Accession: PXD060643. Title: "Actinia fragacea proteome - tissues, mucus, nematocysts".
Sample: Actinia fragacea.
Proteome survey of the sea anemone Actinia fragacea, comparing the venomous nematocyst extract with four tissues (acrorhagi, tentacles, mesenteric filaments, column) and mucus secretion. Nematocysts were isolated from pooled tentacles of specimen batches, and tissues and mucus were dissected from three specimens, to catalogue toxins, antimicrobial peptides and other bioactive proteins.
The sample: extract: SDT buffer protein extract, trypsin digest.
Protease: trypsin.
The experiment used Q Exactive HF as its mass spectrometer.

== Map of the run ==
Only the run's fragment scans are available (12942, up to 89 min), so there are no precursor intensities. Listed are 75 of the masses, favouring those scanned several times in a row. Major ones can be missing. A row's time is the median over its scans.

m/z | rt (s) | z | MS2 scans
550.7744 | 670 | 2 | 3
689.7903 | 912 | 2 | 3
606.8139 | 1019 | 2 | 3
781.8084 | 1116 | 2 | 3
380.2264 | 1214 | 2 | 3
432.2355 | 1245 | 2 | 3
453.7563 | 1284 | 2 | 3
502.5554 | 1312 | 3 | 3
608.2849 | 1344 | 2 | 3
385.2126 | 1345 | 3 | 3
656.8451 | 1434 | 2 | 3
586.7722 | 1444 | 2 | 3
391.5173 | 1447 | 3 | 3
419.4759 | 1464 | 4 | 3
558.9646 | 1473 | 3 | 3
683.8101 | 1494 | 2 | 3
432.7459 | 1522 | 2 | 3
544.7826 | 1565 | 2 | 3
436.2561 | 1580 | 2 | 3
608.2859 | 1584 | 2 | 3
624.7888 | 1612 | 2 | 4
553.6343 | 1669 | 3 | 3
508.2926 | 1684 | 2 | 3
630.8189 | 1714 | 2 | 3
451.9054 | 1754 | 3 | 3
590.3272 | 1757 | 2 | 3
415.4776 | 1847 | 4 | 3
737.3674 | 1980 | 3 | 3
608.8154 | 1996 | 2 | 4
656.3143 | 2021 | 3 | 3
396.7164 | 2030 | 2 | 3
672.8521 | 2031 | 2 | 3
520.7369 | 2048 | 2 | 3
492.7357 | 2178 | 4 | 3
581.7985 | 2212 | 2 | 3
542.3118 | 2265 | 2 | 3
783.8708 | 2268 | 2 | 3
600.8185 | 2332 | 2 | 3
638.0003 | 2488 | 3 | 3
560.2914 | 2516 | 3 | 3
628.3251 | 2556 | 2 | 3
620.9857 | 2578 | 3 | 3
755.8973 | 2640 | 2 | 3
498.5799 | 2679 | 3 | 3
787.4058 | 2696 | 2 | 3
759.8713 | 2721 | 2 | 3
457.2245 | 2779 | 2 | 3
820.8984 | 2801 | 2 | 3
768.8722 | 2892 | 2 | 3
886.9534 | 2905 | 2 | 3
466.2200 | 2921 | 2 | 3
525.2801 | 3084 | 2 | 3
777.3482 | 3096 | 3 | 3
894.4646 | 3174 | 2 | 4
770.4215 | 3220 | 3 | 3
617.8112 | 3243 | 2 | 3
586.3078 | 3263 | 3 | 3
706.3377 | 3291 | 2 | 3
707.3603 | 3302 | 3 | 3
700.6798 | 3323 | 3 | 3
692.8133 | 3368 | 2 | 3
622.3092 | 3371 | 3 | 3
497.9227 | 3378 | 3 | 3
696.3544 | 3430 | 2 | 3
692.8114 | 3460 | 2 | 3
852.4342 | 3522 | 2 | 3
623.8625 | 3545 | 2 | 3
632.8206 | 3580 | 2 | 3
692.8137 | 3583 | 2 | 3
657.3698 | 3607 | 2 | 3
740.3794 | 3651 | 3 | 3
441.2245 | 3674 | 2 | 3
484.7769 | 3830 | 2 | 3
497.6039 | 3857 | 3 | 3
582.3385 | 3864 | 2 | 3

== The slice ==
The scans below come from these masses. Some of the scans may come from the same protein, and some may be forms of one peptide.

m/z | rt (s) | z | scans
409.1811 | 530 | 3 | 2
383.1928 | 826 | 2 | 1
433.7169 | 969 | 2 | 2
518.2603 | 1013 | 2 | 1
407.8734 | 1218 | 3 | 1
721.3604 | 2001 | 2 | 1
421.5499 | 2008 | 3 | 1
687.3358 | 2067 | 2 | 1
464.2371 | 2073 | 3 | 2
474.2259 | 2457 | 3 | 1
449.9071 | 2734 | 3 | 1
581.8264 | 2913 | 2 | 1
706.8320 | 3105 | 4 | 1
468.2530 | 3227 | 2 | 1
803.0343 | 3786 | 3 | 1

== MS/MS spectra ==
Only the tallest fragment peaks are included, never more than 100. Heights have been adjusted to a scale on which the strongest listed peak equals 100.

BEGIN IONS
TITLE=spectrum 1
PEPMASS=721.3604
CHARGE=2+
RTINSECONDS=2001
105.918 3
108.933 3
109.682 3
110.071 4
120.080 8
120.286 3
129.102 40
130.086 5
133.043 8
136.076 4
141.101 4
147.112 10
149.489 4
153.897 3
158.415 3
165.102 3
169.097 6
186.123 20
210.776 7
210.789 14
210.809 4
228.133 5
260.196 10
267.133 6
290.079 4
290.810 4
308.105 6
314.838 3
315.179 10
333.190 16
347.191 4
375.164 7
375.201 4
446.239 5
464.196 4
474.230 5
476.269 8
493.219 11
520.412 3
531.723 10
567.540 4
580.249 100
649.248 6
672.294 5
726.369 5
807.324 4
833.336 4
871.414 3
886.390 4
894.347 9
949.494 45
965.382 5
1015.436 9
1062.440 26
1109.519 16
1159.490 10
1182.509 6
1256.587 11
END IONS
Top hit: GKFC[Carbamidomethyl]PYNVSELK, secure, 99%
Protein: Uncharacterized protein LOC116290938 (LOC116290938, A0A6P8HMQ5, Actinia tenebrosa)
Assigned peaks:
949.494 y8
129.102 y1-H2O
186.123 b2
1109.519 y9
333.190 b3
1256.587 y10
493.219 b4
147.112 y1
315.179 b3-H2O
260.196 y2
120.080 imm(F)
133.043 imm(C(cam))
476.269 y4
375.164 PYN internal
1182.509 b10
169.097 b2-NH3
130.086 y1-NH3
474.230 PYNV internal
136.076 imm(Y)

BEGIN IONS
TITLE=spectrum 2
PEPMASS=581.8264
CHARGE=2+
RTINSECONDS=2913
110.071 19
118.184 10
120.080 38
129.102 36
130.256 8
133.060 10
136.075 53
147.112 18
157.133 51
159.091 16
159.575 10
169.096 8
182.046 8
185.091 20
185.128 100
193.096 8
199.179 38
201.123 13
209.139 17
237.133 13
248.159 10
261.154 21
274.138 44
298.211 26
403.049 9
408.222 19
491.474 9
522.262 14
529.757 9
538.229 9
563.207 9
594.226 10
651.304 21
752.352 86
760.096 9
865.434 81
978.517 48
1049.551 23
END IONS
Top hit: IAILTENFGGK, secure, 99%
Protein: threonine--tRNA ligase (LOC116290783, A0A6P8HM74, Actinia tenebrosa)
Assigned peaks:
185.128 b2
752.352 y7
865.434 y8
157.133 a2
978.517 y9
120.080 imm(F)
129.102 y1-H2O
298.211 b3
1049.551 y10
261.154 y3
651.304 y6
408.222 y4
147.112 y1
522.262 y5

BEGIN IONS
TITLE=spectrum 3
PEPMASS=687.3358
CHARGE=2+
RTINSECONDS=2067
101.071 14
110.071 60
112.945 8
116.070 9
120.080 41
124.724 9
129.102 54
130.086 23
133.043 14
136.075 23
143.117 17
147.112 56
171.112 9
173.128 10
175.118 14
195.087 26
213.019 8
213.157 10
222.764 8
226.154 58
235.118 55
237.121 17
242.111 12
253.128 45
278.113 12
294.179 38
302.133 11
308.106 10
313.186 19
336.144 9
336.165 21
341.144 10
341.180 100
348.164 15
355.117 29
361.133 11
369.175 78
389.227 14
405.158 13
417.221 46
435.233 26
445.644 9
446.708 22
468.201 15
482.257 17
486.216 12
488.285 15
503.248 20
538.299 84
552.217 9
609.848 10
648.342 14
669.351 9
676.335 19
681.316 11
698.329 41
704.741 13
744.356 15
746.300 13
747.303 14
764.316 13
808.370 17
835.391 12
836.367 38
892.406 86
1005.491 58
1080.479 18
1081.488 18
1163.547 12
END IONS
Top hit: [Gln->pyro-Glu]-QSAVIGHC[Carbamidomethyl]PFFK, secure, 99%
Protein: Uncharacterized protein LOC116290938 (LOC116290938, A0A6P8HMQ5, Actinia tenebrosa)
Assigned peaks:
341.180 a4
892.406 y7
538.299 y4
369.175 b4
110.071 imm(H)
1005.491 y8
147.112 y1
129.102 y1-H2O
120.080 imm(F)
698.329 y5
294.179 y2
836.367 b8
355.117 GHC[Carbamidomethyl] internal
195.087 GH internal
130.086 y1-NH3
446.708 y7++
503.248 y8++
676.335 b7
1081.488 b10 M+1
1080.479 b10
482.257 b5
143.117 AV-CO internal
808.370 a8
468.201 IGHC[Carbamidomethyl] internal
648.342 a7
101.071 imm(Q)
133.043 imm(C(cam))
405.158 C[Carbamidomethyl]PF internal
835.391 y6
242.111 a3
213.157 VI internal
171.112 AV internal

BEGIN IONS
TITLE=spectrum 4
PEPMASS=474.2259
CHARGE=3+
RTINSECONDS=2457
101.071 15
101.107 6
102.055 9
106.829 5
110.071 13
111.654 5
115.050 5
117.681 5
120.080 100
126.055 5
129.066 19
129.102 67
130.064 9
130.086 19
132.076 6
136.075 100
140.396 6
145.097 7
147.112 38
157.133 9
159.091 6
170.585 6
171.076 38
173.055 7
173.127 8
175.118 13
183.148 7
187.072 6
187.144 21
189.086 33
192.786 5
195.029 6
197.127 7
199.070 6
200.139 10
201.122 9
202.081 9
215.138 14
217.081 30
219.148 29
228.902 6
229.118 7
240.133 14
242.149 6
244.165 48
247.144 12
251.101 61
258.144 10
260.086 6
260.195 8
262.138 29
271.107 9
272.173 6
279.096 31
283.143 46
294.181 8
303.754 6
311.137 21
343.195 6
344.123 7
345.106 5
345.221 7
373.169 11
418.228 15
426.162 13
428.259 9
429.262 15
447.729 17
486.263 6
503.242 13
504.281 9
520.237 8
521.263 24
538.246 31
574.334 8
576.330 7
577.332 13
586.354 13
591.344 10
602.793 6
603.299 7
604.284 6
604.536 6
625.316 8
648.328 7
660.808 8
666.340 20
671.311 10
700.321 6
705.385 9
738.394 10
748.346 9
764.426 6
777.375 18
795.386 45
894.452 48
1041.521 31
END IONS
Top hit: TDYFVEKFEDK, secure, 99%
Protein: Calreticulin (LOC116307343, A0A6P8J0L6, Actinia tenebrosa)
Assigned peaks:
136.075 imm(Y)
120.080 imm(F)
129.102 y1-H2O
894.452 y7
795.386 y6
147.112 y1
189.086 a2
1041.521 y8
538.246 y4
217.081 b2
262.138 y2
521.263 y8++
666.340 y5
130.086 y1-NH3
777.375 y6-H2O
447.729 y7++
426.162 DYF internal
373.169 y3-H2O
102.055 imm(E)
504.281 FVEK internal
520.237 y4-H2O
603.299 y9++ M+1
648.328 y5-H2O
101.107 imm(K)
199.070 b2-H2O
602.793 y9++

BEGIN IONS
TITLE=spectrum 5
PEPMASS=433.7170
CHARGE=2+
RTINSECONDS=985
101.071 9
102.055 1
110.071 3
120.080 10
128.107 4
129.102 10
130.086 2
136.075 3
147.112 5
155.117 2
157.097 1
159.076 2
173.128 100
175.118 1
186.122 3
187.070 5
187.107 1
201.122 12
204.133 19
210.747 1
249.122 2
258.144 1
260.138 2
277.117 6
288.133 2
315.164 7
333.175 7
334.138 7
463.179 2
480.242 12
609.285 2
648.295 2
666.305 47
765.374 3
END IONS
Top hit: TVGEFEGK, secure, 99%
Protein: Uncharacterized protein LOC116290938 (LOC116290938, A0A6P8HMQ5, Actinia tenebrosa)
Assigned peaks:
173.128 a2
666.305 y6
204.133 y2
201.122 b2
480.242 y4
129.102 y1-H2O
120.080 imm(F)
334.138 GEF internal
333.175 y3
315.164 y3-H2O
277.117 EF internal
147.112 y1
187.070 GE internal
765.374 y7
186.122 y2-H2O
159.076 GE-CO internal
609.285 y5
463.179 GEFE internal
249.122 EF-CO internal
130.086 y1-NH3
648.295 y6-H2O
102.055 imm(E)
157.097 VG internal
258.144 b3
187.107 y2-NH3

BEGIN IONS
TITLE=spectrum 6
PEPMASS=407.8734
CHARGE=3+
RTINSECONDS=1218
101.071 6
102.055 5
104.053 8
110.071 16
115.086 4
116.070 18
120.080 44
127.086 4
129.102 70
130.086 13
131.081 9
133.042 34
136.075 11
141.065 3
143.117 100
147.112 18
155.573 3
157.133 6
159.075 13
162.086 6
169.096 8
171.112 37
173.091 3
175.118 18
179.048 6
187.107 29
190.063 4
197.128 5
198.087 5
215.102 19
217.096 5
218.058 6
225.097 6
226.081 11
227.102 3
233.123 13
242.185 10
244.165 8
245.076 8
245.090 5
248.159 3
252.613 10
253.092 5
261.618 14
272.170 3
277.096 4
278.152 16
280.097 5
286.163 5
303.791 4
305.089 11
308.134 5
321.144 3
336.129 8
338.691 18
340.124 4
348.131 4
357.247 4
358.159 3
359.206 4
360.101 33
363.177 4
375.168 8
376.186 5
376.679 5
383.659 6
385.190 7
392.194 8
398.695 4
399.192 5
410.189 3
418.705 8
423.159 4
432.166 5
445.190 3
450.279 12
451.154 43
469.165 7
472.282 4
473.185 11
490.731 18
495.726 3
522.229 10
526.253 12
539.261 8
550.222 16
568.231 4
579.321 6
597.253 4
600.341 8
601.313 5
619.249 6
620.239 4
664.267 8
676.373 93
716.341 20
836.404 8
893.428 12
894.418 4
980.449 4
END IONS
Top hit: GLASGC[Carbamidomethyl]PEFKR, secure, 99%
Protein: Uncharacterized protein LOC116290938 (LOC116290938, A0A6P8HMQ5, Actinia tenebrosa)
Assigned peaks:
143.117 a2
676.373 y5
120.080 imm(F)
171.112 b2
133.042 imm(C(cam))
175.118 y1
338.691 y5++
490.731 y8++
450.279 y3
893.428 y7
526.253 y9++
305.089 SGC[Carbamidomethyl] internal
418.705 y6++
836.404 y6
579.321 y4
102.055 imm(E)
980.449 y8
410.189 y6-NH3++

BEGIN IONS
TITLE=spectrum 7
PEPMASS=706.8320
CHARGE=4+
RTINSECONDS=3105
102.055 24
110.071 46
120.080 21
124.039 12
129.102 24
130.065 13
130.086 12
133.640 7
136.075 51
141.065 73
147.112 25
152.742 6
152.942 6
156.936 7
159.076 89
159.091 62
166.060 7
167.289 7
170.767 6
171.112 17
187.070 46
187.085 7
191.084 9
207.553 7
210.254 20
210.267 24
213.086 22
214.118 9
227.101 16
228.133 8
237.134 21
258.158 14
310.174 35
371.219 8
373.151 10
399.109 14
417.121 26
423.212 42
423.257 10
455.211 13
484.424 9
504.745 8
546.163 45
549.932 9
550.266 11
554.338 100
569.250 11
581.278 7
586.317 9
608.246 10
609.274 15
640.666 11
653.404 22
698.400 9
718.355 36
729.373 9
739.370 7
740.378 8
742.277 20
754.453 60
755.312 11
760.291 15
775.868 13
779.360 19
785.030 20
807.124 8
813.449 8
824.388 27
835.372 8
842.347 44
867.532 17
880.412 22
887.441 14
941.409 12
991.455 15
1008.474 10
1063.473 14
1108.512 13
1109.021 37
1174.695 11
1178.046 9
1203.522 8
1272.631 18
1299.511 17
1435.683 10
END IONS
Top hit: GEWVHPEIDNPDYSEDKNLYLYK, secure, 99%
Protein: Calreticulin (LOC116307343, A0A6P8J0L6, Actinia tenebrosa)
Assigned peaks:
159.076 a2
159.091 imm(W)
136.075 imm(Y)
110.071 imm(H)
187.070 b2
423.212 WVH internal
718.355 y11++
310.174 y2
824.388 y13++
147.112 y1
129.102 y1-H2O
102.055 imm(E)
785.030 y19+++
1272.631 y10
609.274 b5
1063.473 b9
775.868 y12++
1108.512 y18++
455.211 PEID internal
130.086 y1-NH3
550.266 y13+++ M+1
569.250 PEIDN internal
1435.683 y11
373.151 b3
423.257 y3
586.317 y4
549.932 y13+++
835.372 b7
813.449 y6
581.278 a5

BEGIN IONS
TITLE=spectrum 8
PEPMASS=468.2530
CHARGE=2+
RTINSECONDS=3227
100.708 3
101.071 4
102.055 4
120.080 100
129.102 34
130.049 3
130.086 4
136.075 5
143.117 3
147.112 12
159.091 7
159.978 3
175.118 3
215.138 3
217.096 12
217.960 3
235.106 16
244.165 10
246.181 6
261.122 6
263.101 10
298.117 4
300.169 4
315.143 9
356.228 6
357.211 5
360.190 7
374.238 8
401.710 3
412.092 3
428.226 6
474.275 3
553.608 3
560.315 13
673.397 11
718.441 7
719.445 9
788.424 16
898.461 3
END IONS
Top hit: FDLWQVK, secure, 99%
Protein: Calreticulin (LOC116307343, A0A6P8J0L6, Actinia tenebrosa)
Assigned peaks:
120.080 imm(F)
129.102 y1-H2O
788.424 y6
235.106 a2
560.315 y4
147.112 y1
673.397 y5
263.101 b2
315.143 WQ internal
374.238 y3
159.091 imm(W)
246.181 y2
428.226 LWQ internal
356.228 y3-H2O
357.211 y3-NH3
101.071 imm(Q)
130.086 y1-NH3
300.169 LW internal

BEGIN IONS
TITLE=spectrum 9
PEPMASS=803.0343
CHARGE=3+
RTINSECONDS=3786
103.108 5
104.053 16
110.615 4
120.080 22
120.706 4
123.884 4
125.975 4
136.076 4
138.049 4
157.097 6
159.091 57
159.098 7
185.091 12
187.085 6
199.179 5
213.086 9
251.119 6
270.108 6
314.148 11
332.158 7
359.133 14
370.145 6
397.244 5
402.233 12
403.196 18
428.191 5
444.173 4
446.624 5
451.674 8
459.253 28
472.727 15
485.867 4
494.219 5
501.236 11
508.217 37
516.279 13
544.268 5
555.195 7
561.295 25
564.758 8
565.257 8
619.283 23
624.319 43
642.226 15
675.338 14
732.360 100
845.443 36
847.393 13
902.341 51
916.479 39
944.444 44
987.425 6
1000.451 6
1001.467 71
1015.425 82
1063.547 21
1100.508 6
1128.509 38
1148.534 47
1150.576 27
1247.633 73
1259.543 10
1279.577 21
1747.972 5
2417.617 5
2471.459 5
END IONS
Top hit: NMHGDSPYLIMFGPDIC[Carbamidomethyl]GPGTK, secure, 99%
Protein: Calreticulin (LOC116307343, A0A6P8J0L6, Actinia tenebrosa)
Assigned peaks:
732.360 y7
1015.425 b9
1001.467 y10
902.341 b8
1148.534 y11
944.444 y9
1128.509 b10
508.217 b9++
459.253 y5
619.283 y6
120.080 imm(F)
1279.577 y12
104.053 imm(M)
472.727 y9++
642.226 b6
847.393 y8
402.233 y4
185.091 SP internal
501.236 y10++
1259.543 b11
213.086 PD internal
451.674 b8++
565.257 b10++ M+1
564.758 b10++
555.195 b5
157.097 SP-CO internal
987.425 a9
370.145 b7++
270.108 GPD internal
1100.508 a10
428.191 IC[Carbamidomethyl]GP internal
136.076 imm(Y)

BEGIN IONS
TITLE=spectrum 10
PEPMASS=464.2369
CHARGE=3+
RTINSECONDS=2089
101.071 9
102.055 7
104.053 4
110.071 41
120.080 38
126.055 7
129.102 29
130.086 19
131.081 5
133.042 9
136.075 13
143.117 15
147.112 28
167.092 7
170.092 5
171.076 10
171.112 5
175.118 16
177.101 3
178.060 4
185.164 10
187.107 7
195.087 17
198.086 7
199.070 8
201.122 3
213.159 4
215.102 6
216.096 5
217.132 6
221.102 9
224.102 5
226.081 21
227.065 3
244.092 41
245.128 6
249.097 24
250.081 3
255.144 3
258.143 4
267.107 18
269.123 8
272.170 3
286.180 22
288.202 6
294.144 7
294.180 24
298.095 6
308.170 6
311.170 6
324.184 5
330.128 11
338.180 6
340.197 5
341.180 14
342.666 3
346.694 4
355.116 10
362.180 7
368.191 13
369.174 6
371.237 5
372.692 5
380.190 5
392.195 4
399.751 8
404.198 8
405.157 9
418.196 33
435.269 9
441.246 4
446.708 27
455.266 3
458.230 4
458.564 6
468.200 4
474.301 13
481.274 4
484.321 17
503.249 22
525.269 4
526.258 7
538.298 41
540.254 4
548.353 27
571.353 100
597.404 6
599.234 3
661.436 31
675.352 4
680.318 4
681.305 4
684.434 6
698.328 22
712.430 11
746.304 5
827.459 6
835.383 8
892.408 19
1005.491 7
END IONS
Relative to scan 3, this peptide measures about 17.03 Da heavier. Shared peaks include that scan's y2, y4, y5, y6, y7, y7++, y8 and y8++.
Top hit: QSAVIGHC[Carbamidomethyl]PFFK, secure, 99%
Protein: Uncharacterized protein LOC116290938 (LOC116290938, A0A6P8HMQ5, Actinia tenebrosa)
Assigned peaks:
538.298 y4
110.071 imm(H)
120.080 imm(F)
418.196 y6++
129.102 y1-H2O
147.112 y1
446.708 y7++
294.180 y2
698.328 y5
503.249 y8++
892.408 y7
130.086 y1-NH3
368.191 b4-H2O
355.116 GHC[Carbamidomethyl] internal
405.157 C[Carbamidomethyl]PF internal
101.071 a1
133.042 imm(C(cam))
269.123 b3-H2O
199.070 b2-NH3
835.383 y6
198.086 b2-H2O
1005.491 y8
308.170 IGH internal
338.180 b7-H2O++
369.174 b4-NH3
458.564 prec-H2O+++ M+1
216.096 b2
441.246 y3
675.352 b7-H2O
458.230 prec-H2O+++
258.143 SAV internal
392.195 PFF internal
481.274 b5-H2O
681.305 y5-NH3
540.254 b10-H2O++
468.200 IGHC[Carbamidomethyl] internal

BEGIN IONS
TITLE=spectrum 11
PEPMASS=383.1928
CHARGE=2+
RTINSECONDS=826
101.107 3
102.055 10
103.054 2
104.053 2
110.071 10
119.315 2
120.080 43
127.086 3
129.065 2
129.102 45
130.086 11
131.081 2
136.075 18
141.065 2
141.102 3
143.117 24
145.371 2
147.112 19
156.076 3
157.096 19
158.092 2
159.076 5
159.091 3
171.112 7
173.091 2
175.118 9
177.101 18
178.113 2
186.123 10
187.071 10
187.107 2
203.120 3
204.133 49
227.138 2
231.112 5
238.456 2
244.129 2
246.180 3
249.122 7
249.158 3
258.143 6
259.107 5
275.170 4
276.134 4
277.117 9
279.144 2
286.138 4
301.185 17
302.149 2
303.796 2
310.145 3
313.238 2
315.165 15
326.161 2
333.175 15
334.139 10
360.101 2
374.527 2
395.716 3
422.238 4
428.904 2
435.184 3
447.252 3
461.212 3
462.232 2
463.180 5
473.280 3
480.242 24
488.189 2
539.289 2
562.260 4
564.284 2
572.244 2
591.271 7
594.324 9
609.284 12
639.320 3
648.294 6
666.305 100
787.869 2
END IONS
Compared with scan 5, this peptide measures about 101.05 Da lighter. Shared peaks include scan 5's y1, y2, y3, y4, y5 and y6. Moved by the same mass: scan 5's b3 to 157.096 (b2 here).
Top hit: VGEFEGK, secure, 99%
Protein: Uncharacterized protein LOC116290938 (LOC116290938, A0A6P8HMQ5, Actinia tenebrosa)
Assigned peaks:
666.305 y6
204.133 y2
129.102 a2
120.080 imm(F)
480.242 y4
147.112 y1
157.096 b2
315.165 y3-H2O
333.175 y3
609.284 y5
130.086 y1-NH3
187.071 GE internal
102.055 imm(E)
334.139 GEF internal
186.123 y2-H2O
277.117 EF internal
249.122 EF-CO internal
591.271 y5-H2O
258.143 a3
648.294 y6-H2O
159.076 GE-CO internal
463.180 GEFE internal
259.107 EF-H2O internal
286.138 b3
101.107 imm(K)
187.107 y2-NH3
462.232 y4-H2O

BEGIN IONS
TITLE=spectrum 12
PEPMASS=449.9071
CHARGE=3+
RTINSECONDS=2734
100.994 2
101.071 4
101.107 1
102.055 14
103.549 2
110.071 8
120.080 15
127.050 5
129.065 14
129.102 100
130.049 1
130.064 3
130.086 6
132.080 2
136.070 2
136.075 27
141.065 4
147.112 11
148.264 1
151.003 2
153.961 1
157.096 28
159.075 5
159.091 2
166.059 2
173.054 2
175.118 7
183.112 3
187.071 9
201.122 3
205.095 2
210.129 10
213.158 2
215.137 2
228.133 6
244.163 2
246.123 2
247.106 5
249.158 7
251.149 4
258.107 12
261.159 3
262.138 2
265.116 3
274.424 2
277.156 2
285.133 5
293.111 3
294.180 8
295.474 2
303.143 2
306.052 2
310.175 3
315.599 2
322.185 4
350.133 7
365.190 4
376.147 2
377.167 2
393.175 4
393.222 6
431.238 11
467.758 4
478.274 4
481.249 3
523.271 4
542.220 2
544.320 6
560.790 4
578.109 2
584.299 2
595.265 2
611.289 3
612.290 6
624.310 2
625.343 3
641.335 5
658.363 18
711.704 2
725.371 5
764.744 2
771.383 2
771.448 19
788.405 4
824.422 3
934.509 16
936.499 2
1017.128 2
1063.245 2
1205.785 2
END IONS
Top hit: GVAGEYLNLHFK, secure, 99%
Protein: Uncharacterized protein LOC116287609 (LOC116287609, A0A6P8HCB1, Actinia tenebrosa)
Assigned peaks:
129.102 a2
157.096 b2
136.075 imm(Y)
771.448 y6
658.363 y5
934.509 y7
120.080 imm(F)
102.055 imm(E)
129.065 AG internal
258.107 AGE internal
431.238 y3
147.112 y1
187.071 GE internal
294.180 y2
110.071 imm(H)
350.133 GEY internal
130.086 y1-NH3
544.320 y4
228.133 b3
285.133 HF internal
641.335 y5-NH3
159.075 GE-CO internal
523.271 y8-H2O++
365.190 NLH internal
478.274 LNLH internal
101.071 AG-CO internal
560.790 y9++
467.758 y7++
251.149 LH internal
265.116 EY-CO internal
293.111 EY internal
277.156 y2-NH3
101.107 imm(K)

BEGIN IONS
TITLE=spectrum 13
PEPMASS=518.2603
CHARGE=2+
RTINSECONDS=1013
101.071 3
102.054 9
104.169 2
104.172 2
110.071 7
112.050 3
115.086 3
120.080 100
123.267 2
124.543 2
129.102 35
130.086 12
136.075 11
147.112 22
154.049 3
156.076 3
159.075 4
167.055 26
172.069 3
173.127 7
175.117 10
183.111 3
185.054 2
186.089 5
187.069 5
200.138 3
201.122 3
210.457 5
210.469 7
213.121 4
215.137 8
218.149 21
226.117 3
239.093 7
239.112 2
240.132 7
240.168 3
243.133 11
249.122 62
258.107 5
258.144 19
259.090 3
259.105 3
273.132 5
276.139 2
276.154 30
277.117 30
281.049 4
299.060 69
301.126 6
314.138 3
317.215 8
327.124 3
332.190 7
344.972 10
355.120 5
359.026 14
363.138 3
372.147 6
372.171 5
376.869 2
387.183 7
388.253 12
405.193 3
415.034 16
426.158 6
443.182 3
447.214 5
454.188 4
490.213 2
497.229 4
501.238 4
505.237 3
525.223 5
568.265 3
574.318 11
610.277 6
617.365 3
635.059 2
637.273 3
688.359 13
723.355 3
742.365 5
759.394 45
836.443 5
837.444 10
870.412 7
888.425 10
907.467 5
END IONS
Top hit: FEANGEAVAK, secure, 99%
Protein: Uncharacterized protein LOC116290938 (LOC116290938, A0A6P8HMQ5, Actinia tenebrosa)
Assigned peaks:
120.080 imm(F)
249.122 a2
759.394 y8
129.102 y1-H2O
277.117 b2
147.112 y1
218.149 y2
688.359 y7
388.253 y4
130.086 y1-NH3
574.318 y6
102.054 imm(E)
317.215 y3
372.147 EANG internal
742.365 y8-NH3
258.107 GEA internal
187.069 GE internal
159.075 GE-CO internal
172.069 NG internal
201.122 y2-NH3
200.138 y2-H2O
259.105 b2-H2O

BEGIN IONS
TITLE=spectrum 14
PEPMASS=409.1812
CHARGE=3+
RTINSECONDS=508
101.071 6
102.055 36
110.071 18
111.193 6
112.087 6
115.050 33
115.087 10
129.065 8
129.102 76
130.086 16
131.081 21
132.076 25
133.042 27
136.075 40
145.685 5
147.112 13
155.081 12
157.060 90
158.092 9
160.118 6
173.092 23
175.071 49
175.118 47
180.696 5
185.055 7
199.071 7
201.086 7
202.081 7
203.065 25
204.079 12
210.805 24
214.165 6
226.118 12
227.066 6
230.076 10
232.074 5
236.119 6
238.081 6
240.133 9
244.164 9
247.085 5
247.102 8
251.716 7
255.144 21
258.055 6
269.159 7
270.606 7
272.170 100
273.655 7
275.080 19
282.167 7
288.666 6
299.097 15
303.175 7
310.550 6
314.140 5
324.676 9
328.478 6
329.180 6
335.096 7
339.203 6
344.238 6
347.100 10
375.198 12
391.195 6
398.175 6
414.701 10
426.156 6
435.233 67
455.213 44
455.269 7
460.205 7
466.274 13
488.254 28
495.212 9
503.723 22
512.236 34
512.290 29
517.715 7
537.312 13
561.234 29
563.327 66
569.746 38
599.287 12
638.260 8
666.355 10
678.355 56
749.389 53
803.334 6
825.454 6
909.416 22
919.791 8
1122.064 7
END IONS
Top hit: SDNC[Carbamidomethyl]ADKYPR, secure, 99%
Protein: Uncharacterized protein LOC116306328 (LOC116306328, A0A6P8IYH9, Actinia tenebrosa)
Assigned peaks:
272.170 y2
435.233 y3
563.327 y4
678.355 y5
749.389 y6
175.071 a2
175.118 y1
455.213 y7++
136.075 imm(Y)
569.746 y9++
512.236 y8++
561.234 y9-NH3++
133.042 imm(C(cam))
203.065 b2
503.723 y8-NH3++
909.416 y7
255.144 y2-NH3
275.080 NC[Carbamidomethyl] internal
299.097 b3-H2O
204.079 C[Carbamidomethyl]A-CO internal
375.198 y6++
347.100 C[Carbamidomethyl]AD internal
230.076 DN internal
158.092 y1-NH3
202.081 DN-CO internal
282.167 y4++
273.655 y4-NH3++
185.055 b2-H2O
112.087 imm(R-NH3)
232.074 C[Carbamidomethyl]A internal
247.085 NC[Carbamidomethyl]-CO internal

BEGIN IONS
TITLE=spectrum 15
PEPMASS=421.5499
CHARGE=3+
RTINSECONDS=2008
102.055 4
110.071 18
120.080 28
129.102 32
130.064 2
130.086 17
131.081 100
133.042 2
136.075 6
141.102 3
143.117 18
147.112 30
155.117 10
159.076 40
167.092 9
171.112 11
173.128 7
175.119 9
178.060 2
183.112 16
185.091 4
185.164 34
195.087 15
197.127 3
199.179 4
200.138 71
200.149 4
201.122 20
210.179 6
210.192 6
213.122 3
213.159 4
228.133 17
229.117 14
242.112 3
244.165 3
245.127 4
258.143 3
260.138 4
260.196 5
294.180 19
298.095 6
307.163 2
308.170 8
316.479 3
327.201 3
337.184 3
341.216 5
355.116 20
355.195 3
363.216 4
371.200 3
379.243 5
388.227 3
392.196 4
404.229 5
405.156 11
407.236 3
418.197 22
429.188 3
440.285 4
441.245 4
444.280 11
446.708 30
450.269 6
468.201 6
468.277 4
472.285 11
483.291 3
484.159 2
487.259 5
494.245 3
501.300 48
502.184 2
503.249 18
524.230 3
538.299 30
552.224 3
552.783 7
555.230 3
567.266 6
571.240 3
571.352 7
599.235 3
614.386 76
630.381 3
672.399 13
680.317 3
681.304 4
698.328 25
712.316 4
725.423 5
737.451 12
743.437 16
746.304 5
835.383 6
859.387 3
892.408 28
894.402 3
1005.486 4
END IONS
Compared with scan 10, this peptide measures about 128.06 Da lighter. The peaks in common include that scan's y4, y5, y6, y6++, y7, y7++, y8 and y8++.
Top hit: SAVIGHC[Carbamidomethyl]PFFK, secure, 99%
Protein: Uncharacterized protein LOC116290938 (LOC116290938, A0A6P8HMQ5, Actinia tenebrosa)
Assigned peaks:
131.081 a2
159.076 b2
129.102 y1-H2O
147.112 y1
446.708 y7++
538.299 y4
120.080 imm(F)
892.408 y7
698.328 y5
418.197 y6++
355.116 GHC[Carbamidomethyl] internal
294.180 y2
110.071 imm(H)
503.249 y8++
130.086 y1-NH3
405.156 C[Carbamidomethyl]PF internal
308.170 IGH internal
552.783 y9++
835.383 y6
468.201 IGHC[Carbamidomethyl] internal
341.216 AVIG internal
1005.486 y8
681.304 y5-NH3
392.196 PFF internal
441.245 y3
552.224 C[Carbamidomethyl]PFF internal
258.143 b3
407.236 VIGH internal
133.042 imm(C(cam))

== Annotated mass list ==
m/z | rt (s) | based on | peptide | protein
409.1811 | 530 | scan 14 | SDNC[Carbamidomethyl]ADKYPR | Uncharacterized protein LOC116306328 (A0A6P8IYH9)
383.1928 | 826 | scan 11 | VGEFEGK | Uncharacterized protein LOC116290938 (A0A6P8HMQ5)
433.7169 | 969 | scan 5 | TVGEFEGK | Uncharacterized protein LOC116290938 (A0A6P8HMQ5)
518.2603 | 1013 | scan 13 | FEANGEAVAK | Uncharacterized protein LOC116290938 (A0A6P8HMQ5)
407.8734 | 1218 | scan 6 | GLASGC[Carbamidomethyl]PEFKR | Uncharacterized protein LOC116290938 (A0A6P8HMQ5)
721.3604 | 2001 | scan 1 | GKFC[Carbamidomethyl]PYNVSELK | Uncharacterized protein LOC116290938 (A0A6P8HMQ5)
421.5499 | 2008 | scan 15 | SAVIGHC[Carbamidomethyl]PFFK | Uncharacterized protein LOC116290938 (A0A6P8HMQ5)
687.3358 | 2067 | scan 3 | [Gln->pyro-Glu]-QSAVIGHC[Carbamidomethyl]PFFK | Uncharacterized protein LOC116290938 (A0A6P8HMQ5)
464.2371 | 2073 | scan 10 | QSAVIGHC[Carbamidomethyl]PFFK | Uncharacterized protein LOC116290938 (A0A6P8HMQ5)
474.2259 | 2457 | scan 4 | TDYFVEKFEDK | Calreticulin (A0A6P8J0L6)
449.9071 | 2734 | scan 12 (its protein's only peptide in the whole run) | GVAGEYLNLHFK | Uncharacterized protein LOC116287609 (A0A6P8HCB1) (rests on one peptide)
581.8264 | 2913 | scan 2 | IAILTENFGGK | threonine--tRNA ligase (A0A6P8HM74)
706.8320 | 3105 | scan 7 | GEWVHPEIDNPDYSEDKNLYLYK | Calreticulin (A0A6P8J0L6)
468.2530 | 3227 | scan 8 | FDLWQVK | Calreticulin (A0A6P8J0L6)
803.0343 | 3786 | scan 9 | NMHGDSPYLIMFGPDIC[Carbamidomethyl]GPGTK | Calreticulin (A0A6P8J0L6)

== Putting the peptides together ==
- Scans 1, 3, 5, 6, 10, 11, 13 and 15: 7 peptides of Uncharacterized protein LOC116290938 (LOC116290938, A0A6P8HMQ5, Actinia tenebrosa). These scans cover residues 360-371, 391-398, 426-437, 483-493 and 532-541 of its 676 residues.
- Scans 4, 7, 8 and 9: 4 peptides of Calreticulin (LOC116307343, A0A6P8J0L6, Actinia tenebrosa). These scans cover residues 18-28, 120-141, 286-308 and 315-321 of its 439 residues.